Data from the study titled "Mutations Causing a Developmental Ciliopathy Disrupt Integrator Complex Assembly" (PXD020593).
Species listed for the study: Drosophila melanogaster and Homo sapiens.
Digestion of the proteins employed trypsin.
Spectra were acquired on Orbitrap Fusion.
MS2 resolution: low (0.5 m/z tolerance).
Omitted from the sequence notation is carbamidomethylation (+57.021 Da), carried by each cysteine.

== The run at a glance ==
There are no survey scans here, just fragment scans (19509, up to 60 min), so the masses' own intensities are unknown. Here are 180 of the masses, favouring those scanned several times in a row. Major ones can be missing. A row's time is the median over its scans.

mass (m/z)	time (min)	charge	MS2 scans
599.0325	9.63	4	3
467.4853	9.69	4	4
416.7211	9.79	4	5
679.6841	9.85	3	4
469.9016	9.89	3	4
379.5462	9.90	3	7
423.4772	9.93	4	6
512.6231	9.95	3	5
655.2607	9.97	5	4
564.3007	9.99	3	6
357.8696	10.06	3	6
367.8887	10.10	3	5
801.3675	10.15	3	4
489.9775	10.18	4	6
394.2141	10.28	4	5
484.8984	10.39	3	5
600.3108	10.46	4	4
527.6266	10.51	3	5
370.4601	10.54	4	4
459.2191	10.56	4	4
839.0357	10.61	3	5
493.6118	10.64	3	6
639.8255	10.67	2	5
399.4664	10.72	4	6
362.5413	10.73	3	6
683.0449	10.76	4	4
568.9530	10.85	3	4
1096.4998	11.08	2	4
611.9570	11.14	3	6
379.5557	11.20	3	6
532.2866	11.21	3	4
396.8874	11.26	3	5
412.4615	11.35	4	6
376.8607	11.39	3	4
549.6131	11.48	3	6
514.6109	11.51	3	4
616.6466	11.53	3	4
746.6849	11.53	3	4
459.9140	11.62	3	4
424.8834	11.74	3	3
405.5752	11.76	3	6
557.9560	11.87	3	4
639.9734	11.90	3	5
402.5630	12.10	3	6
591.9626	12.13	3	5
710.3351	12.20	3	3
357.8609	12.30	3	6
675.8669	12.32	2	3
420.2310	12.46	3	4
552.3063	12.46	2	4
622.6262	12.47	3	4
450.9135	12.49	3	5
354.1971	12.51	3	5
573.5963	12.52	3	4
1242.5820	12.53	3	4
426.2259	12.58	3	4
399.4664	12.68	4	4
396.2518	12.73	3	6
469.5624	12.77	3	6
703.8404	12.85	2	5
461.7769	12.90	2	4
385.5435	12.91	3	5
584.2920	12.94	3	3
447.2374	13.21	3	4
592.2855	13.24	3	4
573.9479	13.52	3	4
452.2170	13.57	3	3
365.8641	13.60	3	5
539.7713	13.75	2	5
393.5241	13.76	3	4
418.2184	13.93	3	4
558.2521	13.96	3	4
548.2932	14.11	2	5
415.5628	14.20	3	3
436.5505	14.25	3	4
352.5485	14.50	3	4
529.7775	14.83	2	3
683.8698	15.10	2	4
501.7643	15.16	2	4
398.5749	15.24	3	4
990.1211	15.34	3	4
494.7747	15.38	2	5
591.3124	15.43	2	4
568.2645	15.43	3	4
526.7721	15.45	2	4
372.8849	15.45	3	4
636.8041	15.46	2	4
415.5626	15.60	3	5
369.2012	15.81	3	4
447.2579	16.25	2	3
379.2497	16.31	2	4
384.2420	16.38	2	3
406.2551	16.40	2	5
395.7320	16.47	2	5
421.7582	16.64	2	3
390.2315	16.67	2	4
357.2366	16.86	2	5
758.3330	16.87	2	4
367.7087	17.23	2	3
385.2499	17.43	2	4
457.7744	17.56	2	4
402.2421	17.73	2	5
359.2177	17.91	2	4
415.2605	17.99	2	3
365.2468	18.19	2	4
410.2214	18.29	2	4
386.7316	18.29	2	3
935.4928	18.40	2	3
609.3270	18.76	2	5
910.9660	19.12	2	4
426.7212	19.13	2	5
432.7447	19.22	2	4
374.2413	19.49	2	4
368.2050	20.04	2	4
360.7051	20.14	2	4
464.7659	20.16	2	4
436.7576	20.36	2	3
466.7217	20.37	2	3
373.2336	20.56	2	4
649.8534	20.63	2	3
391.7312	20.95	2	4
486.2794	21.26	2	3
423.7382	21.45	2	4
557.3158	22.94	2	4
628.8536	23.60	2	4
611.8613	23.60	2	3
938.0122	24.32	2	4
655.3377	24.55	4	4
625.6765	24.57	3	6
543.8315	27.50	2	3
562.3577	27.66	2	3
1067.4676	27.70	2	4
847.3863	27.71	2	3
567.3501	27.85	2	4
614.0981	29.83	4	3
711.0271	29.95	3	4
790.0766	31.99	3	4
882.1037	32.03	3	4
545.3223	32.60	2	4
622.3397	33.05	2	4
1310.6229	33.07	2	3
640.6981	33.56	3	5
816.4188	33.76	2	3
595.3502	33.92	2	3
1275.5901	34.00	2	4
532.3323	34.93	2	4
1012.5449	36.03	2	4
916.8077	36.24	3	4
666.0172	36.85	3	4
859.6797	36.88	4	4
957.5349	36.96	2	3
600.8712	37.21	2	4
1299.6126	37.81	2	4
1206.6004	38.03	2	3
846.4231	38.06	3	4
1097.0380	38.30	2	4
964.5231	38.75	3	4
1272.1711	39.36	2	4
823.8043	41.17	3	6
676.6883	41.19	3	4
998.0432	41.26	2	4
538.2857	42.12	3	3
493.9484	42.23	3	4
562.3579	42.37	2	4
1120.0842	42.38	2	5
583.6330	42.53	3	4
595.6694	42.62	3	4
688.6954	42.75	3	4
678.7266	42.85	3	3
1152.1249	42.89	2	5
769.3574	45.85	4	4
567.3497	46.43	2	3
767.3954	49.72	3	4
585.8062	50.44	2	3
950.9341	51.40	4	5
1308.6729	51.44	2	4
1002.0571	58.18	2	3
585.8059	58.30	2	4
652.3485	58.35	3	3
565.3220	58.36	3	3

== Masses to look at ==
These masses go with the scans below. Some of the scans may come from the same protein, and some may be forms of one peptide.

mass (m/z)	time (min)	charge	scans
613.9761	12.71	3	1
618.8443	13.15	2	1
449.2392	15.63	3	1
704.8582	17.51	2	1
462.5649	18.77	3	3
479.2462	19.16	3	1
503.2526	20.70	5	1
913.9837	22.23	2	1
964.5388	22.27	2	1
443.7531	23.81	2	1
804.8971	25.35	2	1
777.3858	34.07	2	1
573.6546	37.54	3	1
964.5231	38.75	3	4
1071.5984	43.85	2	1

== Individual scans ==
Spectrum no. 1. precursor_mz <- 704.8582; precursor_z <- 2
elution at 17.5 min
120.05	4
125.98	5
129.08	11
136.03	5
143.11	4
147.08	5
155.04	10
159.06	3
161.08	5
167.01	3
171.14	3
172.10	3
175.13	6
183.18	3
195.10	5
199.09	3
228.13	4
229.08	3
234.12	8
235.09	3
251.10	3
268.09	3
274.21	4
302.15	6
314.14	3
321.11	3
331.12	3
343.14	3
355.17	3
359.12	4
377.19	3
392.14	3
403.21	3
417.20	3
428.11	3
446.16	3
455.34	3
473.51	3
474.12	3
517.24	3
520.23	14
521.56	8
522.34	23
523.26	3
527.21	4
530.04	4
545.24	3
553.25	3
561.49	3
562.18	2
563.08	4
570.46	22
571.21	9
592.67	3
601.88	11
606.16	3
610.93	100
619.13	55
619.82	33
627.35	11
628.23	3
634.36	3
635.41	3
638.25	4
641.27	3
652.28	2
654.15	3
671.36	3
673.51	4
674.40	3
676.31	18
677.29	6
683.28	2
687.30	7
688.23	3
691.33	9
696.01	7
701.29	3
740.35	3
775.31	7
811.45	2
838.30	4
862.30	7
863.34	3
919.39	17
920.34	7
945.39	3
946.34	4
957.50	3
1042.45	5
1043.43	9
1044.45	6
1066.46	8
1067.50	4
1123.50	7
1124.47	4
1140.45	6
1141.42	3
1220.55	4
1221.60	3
Fragment assignments: y1 = 147.08, y2 = 234.12, y3 = 321.11, y4 = 392.14, y6 = 520.23, y7 = 619.13, y8 = 676.31, y9 = 775.31, y10 = 862.30, y11 = 919.39, y12 = 1066.46, y13 = 1123.50, y14 = 1220.55, y14++ = 610.93, b4 = 343.14, b11 = 946.34, y1-H2O = 129.08, y5-NH3 = 446.16, y14-H2O++ = 601.88, b3-H2O = 268.09, a2 = 161.08, a7 = 606.16, imm. F = 120.05, y8 iso1 = 677.29, y10 iso1 = 863.34, y11 iso1 = 920.34, y12 iso1 = 1067.50, y13 iso1 = 1124.47, y14 iso1 = 1221.60
Rank 1: TSPGFGSVGVGAASSK
Confidence: 0.99
Close rivals: none
Protein: Scribbler, isoform J (sbb, A0A0B4KEU2, Drosophila melanogaster)

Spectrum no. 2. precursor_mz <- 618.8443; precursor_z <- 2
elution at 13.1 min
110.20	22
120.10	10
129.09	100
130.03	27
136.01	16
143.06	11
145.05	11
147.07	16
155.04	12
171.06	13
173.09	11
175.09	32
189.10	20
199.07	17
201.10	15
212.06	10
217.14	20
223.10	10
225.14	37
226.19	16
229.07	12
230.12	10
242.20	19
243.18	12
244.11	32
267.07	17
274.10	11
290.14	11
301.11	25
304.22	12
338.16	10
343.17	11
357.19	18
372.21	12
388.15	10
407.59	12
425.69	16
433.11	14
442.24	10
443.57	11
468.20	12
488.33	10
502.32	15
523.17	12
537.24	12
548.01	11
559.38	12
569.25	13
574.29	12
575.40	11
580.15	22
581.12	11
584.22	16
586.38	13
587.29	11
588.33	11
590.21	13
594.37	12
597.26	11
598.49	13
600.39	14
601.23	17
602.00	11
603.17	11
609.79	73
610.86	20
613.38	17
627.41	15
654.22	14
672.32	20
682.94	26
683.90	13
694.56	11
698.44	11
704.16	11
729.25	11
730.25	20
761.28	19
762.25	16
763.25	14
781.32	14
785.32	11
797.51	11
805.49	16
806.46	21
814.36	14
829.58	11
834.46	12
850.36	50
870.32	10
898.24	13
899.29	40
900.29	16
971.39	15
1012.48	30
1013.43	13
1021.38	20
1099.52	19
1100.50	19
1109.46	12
Fragment assignments: y1 = 175.09, y4 = 502.32, y5 = 601.23, y5++ = 301.11, y6 = 672.32, y7 = 785.32, y8 = 899.29, y9 = 1012.48, y10 = 1099.52, b2 = 225.14, b3 = 338.16, y2-NH3 = 229.07, y5-NH3 = 584.22, parent-H2O++ = 609.79, y8 iso1 = 900.29, y9 iso1 = 1013.43
Rank 1: HSINLAVQQAR
Confidence: 0.99
Close rivals: none
Protein: Scribbler, isoform J (sbb, A0A0B4KEU2, Drosophila melanogaster)

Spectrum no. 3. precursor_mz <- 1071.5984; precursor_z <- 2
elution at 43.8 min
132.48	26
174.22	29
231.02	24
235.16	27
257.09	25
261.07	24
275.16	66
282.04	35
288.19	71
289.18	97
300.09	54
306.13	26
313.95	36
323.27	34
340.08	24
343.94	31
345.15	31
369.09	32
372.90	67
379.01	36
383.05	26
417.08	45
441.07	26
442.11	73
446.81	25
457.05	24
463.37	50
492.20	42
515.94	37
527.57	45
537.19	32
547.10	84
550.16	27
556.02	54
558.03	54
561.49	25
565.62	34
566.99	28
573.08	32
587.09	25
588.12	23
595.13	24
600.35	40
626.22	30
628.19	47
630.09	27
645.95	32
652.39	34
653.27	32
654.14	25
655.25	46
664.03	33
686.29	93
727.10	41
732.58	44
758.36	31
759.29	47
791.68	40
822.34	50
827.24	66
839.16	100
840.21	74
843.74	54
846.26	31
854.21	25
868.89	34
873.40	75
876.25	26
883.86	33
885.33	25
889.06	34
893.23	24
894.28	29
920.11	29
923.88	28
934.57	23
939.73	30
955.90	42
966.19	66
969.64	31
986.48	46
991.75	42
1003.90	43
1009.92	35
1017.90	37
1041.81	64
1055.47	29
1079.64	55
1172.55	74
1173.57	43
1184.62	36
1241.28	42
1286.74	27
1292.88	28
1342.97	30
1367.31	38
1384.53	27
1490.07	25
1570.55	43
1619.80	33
Fragment assignments: y2 = 288.19, y4 = 547.10, y6 = 759.29, y7 = 873.40, y8 = 986.48, y10 = 1172.55, y10++ = 587.09, b2 = 231.02, b3 = 343.94, b5 = 573.08, b6 = 630.09, y10 iso1 = 1173.57
Rank 1: ETLQTGNLLSVINVLMQLR
Confidence: 0.60
Close rivals: anything else, probability 0.40
Protein: Helicase domino (dom, Q9NDJ2, Drosophila melanogaster), if the peptide is right

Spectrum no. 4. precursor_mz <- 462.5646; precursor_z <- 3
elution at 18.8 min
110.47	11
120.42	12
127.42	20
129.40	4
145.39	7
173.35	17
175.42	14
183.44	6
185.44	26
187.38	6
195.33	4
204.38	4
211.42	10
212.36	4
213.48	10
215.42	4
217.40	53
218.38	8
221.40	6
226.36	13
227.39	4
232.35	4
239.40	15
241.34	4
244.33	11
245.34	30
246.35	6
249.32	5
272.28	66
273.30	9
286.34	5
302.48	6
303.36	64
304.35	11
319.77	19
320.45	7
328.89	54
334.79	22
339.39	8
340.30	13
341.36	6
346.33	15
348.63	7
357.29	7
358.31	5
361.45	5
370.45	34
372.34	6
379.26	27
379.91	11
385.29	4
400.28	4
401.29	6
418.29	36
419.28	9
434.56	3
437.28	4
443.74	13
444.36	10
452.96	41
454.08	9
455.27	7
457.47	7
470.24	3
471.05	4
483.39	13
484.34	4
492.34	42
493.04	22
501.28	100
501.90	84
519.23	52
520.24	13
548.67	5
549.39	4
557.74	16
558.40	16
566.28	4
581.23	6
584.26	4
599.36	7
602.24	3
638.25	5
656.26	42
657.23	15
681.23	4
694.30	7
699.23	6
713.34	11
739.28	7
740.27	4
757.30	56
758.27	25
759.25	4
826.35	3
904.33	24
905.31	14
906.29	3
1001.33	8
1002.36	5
Fragment assignments: none
Rank 1: no confident match

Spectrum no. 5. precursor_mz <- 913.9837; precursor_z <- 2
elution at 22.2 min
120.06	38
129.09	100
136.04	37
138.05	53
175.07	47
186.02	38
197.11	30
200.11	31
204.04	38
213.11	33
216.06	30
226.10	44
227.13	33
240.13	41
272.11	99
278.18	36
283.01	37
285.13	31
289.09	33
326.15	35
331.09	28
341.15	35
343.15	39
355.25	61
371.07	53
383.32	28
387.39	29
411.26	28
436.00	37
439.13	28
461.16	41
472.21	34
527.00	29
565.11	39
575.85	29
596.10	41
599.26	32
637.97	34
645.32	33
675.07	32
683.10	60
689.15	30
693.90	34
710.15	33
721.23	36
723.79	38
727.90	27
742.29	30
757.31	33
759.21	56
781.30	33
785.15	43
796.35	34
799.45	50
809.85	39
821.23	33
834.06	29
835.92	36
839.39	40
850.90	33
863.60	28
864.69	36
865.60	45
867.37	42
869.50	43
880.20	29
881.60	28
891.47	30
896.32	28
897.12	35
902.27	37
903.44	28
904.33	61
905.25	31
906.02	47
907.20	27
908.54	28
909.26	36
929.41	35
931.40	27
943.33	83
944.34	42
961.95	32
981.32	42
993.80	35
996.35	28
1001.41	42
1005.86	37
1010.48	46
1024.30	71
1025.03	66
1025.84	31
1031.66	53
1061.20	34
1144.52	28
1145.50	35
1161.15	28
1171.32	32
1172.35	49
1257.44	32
Fragment assignments: y7 = 759.21, y9 = 943.33, y9++ = 472.21, y11 = 1144.52, y12 = 1257.44, b3 = 272.11, b4 = 371.07, b7 = 683.10, b10 = 981.32, y2-H2O = 216.06, y3-NH3 = 331.09, y9 iso1 = 944.34
Rank 1: SALVAQLNSPSPLNSNSK
Confidence: 0.90
Close rivals: none
Protein: Scribbler, isoform J (sbb, A0A0B4KEU2, Drosophila melanogaster)

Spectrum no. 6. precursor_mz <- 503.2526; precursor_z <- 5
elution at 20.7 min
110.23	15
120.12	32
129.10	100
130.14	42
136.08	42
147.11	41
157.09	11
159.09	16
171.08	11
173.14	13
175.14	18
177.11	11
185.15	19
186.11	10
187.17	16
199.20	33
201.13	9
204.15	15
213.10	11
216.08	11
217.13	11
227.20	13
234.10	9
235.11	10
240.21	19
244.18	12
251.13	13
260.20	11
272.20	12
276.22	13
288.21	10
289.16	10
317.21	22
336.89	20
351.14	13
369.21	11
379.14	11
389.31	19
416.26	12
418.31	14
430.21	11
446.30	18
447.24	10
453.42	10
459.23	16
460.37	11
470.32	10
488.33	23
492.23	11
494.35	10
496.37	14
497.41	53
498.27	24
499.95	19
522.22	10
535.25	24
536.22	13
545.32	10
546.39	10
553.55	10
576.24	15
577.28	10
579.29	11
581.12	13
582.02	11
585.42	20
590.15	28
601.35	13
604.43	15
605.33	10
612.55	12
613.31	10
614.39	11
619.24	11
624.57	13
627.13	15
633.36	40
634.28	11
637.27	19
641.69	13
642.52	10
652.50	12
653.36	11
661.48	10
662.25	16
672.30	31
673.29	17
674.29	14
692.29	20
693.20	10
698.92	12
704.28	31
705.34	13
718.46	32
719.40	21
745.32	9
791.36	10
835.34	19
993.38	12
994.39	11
Fragment assignments: y1 = 147.11, y2 = 260.20, y5 = 535.25, y6 = 672.30, y7 = 835.34, y9 = 993.38, y9++ = 497.41, y11++ = 604.43, y13++ = 718.46, y17+++ = 633.36, b6 = 745.32, b12++ = 704.28, y1-H2O or b2++ = 129.10, imm. H = 110.23, imm. F = 120.12, imm. Y = 136.08, y6 iso1 = 673.29
Rank 1: QKEETEGFKIDTLGTYHGMSLK
Confidence: 0.99
Close rivals: none
Protein: Hyrax (hyx, Q9VHI1, Drosophila melanogaster)

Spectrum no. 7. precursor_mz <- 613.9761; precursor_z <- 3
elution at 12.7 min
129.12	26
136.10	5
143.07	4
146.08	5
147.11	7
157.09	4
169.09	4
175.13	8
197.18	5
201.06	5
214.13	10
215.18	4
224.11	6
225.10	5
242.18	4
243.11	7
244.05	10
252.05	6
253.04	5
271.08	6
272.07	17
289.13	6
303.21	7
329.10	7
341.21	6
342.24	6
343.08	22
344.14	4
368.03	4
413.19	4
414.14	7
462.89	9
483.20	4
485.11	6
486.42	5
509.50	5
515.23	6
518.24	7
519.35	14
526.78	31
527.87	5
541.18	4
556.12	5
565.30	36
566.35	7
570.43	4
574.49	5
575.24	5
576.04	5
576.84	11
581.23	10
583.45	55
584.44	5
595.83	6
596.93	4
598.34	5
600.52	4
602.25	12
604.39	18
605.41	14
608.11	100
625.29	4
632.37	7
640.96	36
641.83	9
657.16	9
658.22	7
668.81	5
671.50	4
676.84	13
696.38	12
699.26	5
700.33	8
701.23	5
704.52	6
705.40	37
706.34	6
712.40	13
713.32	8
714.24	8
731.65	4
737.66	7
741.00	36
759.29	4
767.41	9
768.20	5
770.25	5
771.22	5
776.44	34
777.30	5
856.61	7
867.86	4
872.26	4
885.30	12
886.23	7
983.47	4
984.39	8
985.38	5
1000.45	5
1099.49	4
Fragment assignments: y1 = 147.11, y2 = 303.21, y4 = 515.23, y5 = 671.50, y9++ = 526.78, y10++ = 583.45, y11++ = 640.96, y12++ = 705.40, y13++ = 741.00, y14++ = 776.44, b2 = 289.13, b8 = 885.30, b15+++ = 565.30, y1-H2O = 129.12, y12-H2O++ = 696.38, b2-NH3 = 272.07, b3-NH3 = 343.08, b4-H2O = 413.19, b6-H2O = 657.16, b10-H2O++ = 519.35, y6-H2O or y14-H2O++ = 767.41, parent-H2O+++ = 608.11, b8 iso1 = 886.23
Rank 1: QCAAEDIPAVNRPDRK
Confidence: 0.99
Close rivals: none
Protein: Hyrax (hyx, Q9VHI1, Drosophila melanogaster)

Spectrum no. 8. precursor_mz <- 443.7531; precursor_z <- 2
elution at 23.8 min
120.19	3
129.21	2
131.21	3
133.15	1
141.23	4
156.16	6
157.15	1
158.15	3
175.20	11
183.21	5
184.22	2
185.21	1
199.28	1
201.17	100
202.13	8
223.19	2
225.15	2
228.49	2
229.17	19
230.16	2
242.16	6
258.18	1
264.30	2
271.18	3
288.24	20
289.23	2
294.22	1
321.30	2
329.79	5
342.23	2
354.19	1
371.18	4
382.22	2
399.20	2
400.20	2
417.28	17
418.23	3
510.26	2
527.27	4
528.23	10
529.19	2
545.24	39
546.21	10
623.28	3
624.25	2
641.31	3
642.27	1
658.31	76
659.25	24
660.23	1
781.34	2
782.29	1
Fragment assignments: y1 = 175.20, y2 = 288.24, y3 = 417.28, y4 = 545.24, y5 = 658.31, y5++ = 329.79, b2 = 229.17, y1-NH3 = 158.15, y2-NH3 = 271.18, y4-H2O = 527.27, y4-NH3 = 528.23, y5-NH3 = 641.31, a2 = 201.17, y3 iso1 = 418.23, y4-NH3 iso1 = 529.19, y4 iso1 = 546.21, y5-NH3 iso1 = 642.27, y5 iso1 = 659.25
Rank 1: DILQELR
Confidence: 0.98
Close rivals: none
Protein: Hyrax (hyx, Q9VHI1, Drosophila melanogaster) (or a close relative)

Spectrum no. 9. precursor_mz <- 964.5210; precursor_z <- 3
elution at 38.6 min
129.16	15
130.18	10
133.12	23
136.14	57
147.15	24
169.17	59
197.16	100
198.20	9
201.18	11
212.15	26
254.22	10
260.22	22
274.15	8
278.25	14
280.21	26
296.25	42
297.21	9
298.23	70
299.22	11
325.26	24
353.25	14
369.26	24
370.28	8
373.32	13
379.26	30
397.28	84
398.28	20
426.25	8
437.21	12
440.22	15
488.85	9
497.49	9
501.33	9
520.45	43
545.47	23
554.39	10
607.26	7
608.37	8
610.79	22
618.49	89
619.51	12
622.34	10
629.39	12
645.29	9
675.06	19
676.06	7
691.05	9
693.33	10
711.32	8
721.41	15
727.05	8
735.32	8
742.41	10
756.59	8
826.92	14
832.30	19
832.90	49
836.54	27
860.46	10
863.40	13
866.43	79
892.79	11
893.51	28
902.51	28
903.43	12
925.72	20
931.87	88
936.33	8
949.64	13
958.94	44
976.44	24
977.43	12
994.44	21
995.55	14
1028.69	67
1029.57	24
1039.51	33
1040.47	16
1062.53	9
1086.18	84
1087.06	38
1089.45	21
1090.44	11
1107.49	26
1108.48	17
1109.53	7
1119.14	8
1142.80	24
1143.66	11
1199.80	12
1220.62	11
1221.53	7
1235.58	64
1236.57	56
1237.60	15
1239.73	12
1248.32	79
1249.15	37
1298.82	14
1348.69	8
Fragment assignments: none
Rank 1: no confident match

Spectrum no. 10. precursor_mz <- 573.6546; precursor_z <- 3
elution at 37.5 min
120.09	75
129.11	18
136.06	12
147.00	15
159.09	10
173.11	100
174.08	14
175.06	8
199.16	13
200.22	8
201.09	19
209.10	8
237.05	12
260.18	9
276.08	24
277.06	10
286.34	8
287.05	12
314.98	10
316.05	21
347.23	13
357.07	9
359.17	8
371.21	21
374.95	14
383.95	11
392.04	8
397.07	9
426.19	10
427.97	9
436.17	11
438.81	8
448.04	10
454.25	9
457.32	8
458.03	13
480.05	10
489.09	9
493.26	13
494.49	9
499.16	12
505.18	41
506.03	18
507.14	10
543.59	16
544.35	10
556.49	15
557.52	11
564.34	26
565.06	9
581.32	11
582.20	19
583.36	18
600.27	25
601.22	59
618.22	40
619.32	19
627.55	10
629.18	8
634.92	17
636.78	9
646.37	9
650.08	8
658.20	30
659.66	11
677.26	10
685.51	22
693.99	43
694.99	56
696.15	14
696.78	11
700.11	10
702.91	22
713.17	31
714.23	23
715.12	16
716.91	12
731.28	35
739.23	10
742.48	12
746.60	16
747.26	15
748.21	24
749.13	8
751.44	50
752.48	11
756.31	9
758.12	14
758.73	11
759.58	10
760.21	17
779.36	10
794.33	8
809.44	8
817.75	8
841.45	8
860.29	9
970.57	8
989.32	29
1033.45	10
Fragment assignments: y1 = 147.00, y2 = 260.18, y3 = 347.23, y4 = 448.04, y5 = 505.18, y6 = 618.22, y7 = 731.28, b2 = 237.05, b3 = 383.95, b4 = 499.16, b6 = 713.17, b7 = 860.29, y6-NH3 = 601.22, y8-H2O = 841.45, a2 = 209.10, b6++ or y7-H2O++ = 357.07, b5 or y6-H2O = 600.27, imm. F = 120.09, y5 iso1 = 506.03, y6 iso1 = 619.32
Rank 1: HVFDTIFQILGTSIK
Confidence: 0.99
Close rivals: none
Protein: Condensin complex subunit 1 (Cap-D2, Q9VAJ1, Drosophila melanogaster)

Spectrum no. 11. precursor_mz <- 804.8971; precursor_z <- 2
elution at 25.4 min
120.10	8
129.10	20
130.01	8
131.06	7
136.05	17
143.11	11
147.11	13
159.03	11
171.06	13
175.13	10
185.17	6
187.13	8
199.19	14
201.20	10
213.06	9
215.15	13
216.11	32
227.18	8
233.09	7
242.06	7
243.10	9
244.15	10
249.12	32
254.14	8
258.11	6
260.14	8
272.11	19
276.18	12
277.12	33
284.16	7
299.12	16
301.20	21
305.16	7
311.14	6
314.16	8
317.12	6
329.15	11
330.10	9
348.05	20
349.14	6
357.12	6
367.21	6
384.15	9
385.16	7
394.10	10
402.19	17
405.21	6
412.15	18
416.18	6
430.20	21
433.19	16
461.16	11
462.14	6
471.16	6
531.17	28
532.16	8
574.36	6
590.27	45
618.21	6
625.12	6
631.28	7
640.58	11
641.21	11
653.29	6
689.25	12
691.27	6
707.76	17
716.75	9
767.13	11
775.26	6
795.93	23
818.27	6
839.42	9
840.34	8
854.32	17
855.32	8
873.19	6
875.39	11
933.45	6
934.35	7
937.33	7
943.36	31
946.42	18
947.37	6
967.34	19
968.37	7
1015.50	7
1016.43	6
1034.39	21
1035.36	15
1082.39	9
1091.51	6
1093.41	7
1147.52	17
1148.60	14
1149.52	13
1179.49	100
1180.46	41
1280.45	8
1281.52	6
Fragment assignments: y1 = 175.13, y2 = 276.18, y3 = 405.21, y5 = 653.29, y7 = 854.32, y8 = 967.34, y9 = 1082.39, y10 = 1179.49, y10++ = 590.27, y11 = 1280.45, b2 = 159.03, b3 = 216.11, b4 = 329.15, b5 = 430.20, y2-H2O = 258.11, b4-H2O = 311.14, b5-H2O = 412.15, a4 = 301.20, a5 = 402.19, parent-H2O++ = 795.93, imm. F = 120.10, y7 iso1 = 855.32, y8 iso1 = 968.37, y10 iso1 = 1180.46, y11 iso1 = 1281.52
Rank 1: SAGLTPDLSNFTETR
Confidence: 0.99
Close rivals: none
Protein: Scribbler, isoform J (sbb, A0A0B4KEU2, Drosophila melanogaster)

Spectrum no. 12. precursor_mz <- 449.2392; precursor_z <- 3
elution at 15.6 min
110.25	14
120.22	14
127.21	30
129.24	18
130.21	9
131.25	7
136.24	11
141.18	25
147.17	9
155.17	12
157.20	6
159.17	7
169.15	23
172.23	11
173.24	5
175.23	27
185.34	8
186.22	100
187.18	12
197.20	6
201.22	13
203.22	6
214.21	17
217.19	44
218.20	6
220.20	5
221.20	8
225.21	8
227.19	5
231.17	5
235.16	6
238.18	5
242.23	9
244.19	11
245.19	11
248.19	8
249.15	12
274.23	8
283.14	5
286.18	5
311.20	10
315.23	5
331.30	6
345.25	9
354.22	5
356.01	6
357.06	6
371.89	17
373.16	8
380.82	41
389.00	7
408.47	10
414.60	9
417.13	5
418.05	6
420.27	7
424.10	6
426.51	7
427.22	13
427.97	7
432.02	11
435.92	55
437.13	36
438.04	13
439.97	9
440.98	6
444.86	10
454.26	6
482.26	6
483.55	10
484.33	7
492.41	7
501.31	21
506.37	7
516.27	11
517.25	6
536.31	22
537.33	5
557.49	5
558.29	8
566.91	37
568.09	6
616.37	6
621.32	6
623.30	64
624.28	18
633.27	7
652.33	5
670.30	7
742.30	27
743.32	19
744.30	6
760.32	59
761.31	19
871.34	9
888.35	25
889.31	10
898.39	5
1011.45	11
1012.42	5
Fragment assignments: y1 = 175.23, y2 = 274.23, y4 = 536.31, y5 = 623.30, y6 = 760.32, y6++ = 380.82, y7 = 888.35, y7++ = 444.86, y8++ = 501.31, y9++ = 566.91, y10++ = 616.37, b2 = 214.21, b3 = 345.25, y7-H2O++ = 435.92, a2 = 186.22, y4 iso1 = 537.33, y5 iso1 = 624.28, y6 iso1 = 761.31, y7 iso1 = 889.31
Rank 1: NVMLQHSVYVR
Confidence: 0.99
Close rivals: none
Protein: Hyrax (hyx, Q9VHI1, Drosophila melanogaster)

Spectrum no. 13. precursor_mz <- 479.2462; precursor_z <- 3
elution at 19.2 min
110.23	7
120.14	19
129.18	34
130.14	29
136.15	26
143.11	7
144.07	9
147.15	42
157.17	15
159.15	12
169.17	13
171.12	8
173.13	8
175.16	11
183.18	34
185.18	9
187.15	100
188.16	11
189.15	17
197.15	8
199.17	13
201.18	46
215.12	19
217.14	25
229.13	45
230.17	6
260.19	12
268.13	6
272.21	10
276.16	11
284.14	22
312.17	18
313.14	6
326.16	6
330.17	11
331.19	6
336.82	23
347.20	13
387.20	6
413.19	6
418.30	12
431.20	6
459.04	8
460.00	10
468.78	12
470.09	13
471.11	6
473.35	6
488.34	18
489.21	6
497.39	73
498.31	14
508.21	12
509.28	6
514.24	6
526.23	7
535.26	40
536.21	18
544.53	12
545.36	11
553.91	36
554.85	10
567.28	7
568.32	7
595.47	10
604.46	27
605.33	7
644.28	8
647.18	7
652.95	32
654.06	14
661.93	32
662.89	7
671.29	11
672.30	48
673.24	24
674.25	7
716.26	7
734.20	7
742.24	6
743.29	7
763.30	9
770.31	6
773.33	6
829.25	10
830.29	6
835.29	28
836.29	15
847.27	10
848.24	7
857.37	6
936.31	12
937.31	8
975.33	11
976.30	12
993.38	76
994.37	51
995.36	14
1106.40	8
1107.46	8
Compared with scan 6, this peptide measures about 1076.51 Da lighter. Shared peaks include that scan's y1, y2, y5, y6, y7, y9, y9++ and y11++.
Fragment assignments: y1 = 147.15, y2 = 260.19, y3 = 347.20, y5 = 535.26, y5++ = 268.13, y6 = 672.30, y6++ = 336.82, y7 = 835.29, y7++ = 418.30, y8 = 936.31, y8++ = 468.78, y9 = 993.38, y9++ = 497.39, y10 = 1106.40, y10++ = 553.91, y11++ = 604.46, y12++ = 661.93, b2 = 229.13, b3 = 330.17, y1-H2O = 129.18, b3-H2O = 312.17, a2 = 201.18, parent-H2O+++ = 473.35, imm. H = 110.23, imm. Y = 136.15, y5 iso1 = 536.21, y6 iso1 = 673.24, y7 iso1 = 836.29, y8 iso1 = 937.31, y9 iso1 = 994.37
Rank 1: IDTLGTYHGMSLK
Confidence: 0.99
Close rivals: none
Protein: Hyrax (hyx, Q9VHI1, Drosophila melanogaster)

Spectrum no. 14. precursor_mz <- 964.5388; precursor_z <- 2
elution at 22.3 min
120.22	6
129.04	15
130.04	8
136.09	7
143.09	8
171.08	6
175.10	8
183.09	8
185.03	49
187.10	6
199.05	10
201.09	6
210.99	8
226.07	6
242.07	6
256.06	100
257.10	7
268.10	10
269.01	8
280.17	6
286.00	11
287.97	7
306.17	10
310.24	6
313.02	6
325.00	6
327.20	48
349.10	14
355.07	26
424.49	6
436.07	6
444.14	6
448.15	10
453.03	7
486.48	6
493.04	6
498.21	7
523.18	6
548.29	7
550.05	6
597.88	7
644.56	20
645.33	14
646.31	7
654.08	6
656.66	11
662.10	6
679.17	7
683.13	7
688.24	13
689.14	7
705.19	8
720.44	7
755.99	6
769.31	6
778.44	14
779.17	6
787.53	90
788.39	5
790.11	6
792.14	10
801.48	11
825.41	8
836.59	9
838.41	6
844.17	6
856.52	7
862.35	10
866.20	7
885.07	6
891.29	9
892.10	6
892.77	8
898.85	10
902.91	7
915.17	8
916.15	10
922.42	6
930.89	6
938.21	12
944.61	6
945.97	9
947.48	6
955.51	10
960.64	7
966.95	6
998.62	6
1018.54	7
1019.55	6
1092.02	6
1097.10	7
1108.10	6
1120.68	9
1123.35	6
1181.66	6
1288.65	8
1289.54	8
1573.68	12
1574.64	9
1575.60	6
Fragment assignments: y3 = 349.10, y4 = 448.15, y12 = 1288.65, y13++ = 688.24, y15 = 1573.68, y15++ = 787.53, b2 = 185.03, b3 = 256.06, b4 = 355.07, y1-H2O = 129.04, y15-H2O++ = 778.44, y18-H2O++ = 898.85, a4 = 327.20, y8 or b10-H2O = 891.29, y10 or b12-H2O = 1120.68, parent-H2O++ = 955.51, y12 iso1 = 1289.54, y15 iso1 = 1574.64
Rank 1: LAAVPTSPATQTTQLVTTK
Confidence: 0.99
Close rivals: none
Protein: Helicase domino (dom, Q9NDJ2, Drosophila melanogaster)

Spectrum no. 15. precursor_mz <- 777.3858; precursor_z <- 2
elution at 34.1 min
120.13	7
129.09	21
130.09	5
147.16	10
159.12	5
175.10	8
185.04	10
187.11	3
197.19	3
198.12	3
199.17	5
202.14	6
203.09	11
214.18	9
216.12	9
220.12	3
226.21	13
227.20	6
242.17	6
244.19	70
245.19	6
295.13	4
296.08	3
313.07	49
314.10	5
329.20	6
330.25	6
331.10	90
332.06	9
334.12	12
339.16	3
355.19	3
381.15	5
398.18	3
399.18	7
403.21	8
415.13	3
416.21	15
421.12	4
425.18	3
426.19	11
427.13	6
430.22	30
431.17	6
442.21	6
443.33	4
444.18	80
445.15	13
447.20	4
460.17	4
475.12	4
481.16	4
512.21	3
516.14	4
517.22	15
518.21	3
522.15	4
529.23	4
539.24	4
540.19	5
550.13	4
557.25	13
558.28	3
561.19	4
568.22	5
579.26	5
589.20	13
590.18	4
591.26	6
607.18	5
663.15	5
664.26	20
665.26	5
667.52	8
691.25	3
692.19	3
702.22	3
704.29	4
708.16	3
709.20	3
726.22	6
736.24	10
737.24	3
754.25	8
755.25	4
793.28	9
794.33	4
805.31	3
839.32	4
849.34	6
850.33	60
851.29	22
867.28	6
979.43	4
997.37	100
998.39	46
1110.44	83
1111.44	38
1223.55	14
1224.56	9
Fragment assignments: y1 = 147.16, y2 = 244.19, y3 = 430.22, y4 = 517.22, y5 = 664.26, y6 = 793.28, y7 = 850.33, y8 = 997.37, y9 = 1110.44, y10 = 1223.55, b2 = 203.09, b3 = 331.10, b4 = 444.18, b5 = 557.25, b6 = 704.29, y1-H2O = 129.09, y2-H2O = 226.21, y8-H2O = 979.43, y11-H2O++ = 667.52, b2-H2O = 185.04, b3-H2O = 313.07, b4-H2O = 426.19, b5-H2O = 539.24, b5-NH3 = 540.19, a2 = 175.10, a4 = 416.21, a5 = 529.23, imm. F = 120.13, imm. W = 159.12, y3 iso1 = 431.17, b4 iso1 = 445.15, y4 iso1 = 518.21, b5 iso1 = 558.28, y5 iso1 = 665.26, y6 iso1 = 794.33, y7 iso1 = 851.29, y8 iso1 = 998.39, y9 iso1 = 1111.44, y10 iso1 = 1224.56
Rank 1: DSQIIFGEFSWPK
Confidence: 0.99
Close rivals: none
Protein: Hyrax (hyx, Q9VHI1, Drosophila melanogaster)

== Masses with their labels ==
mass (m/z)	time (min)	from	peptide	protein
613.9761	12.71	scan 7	QCAAEDIPAVNRPDRK	hyx
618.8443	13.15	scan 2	HSINLAVQQAR	sbb
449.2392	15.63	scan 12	NVMLQHSVYVR	hyx
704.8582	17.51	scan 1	TSPGFGSVGVGAASSK	sbb
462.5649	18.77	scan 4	unassigned	-
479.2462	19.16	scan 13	IDTLGTYHGMSLK	hyx
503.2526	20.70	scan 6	QKEETEGFKIDTLGTYHGMSLK	hyx
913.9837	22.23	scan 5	SALVAQLNSPSPLNSNSK	sbb
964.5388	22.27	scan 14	LAAVPTSPATQTTQLVTTK	dom
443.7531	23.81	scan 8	DILQELR	hyx (or a close relative)
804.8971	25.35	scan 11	SAGLTPDLSNFTETR	sbb
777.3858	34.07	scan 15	DSQIIFGEFSWPK	hyx
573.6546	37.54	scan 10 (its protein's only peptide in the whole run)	HVFDTIFQILGTSIK	Cap-D2 (rests on one peptide)
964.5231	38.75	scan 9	unassigned	-
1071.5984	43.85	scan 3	ETLQTGNLLSVINVLMQLR (uncertain)	dom, if the peptide is right

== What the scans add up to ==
- Scans 1, 2, 5 and 11: 4 peptides of Scribbler, isoform J (sbb, A0A0B4KEU2, Drosophila melanogaster). These scans cover residues 303-320, 962-976, 1428-1443 and 1850-1860 of its 2330 residues.
- Scans 6, 7, 8, 12, 13 and 15: 6 peptides of Hyrax (hyx, Q9VHI1, Drosophila melanogaster). These scans cover residues 22-34, 66-92, 301-322 and 398-404 of its 538 residues. 1 of the peptides could also come from a close relative.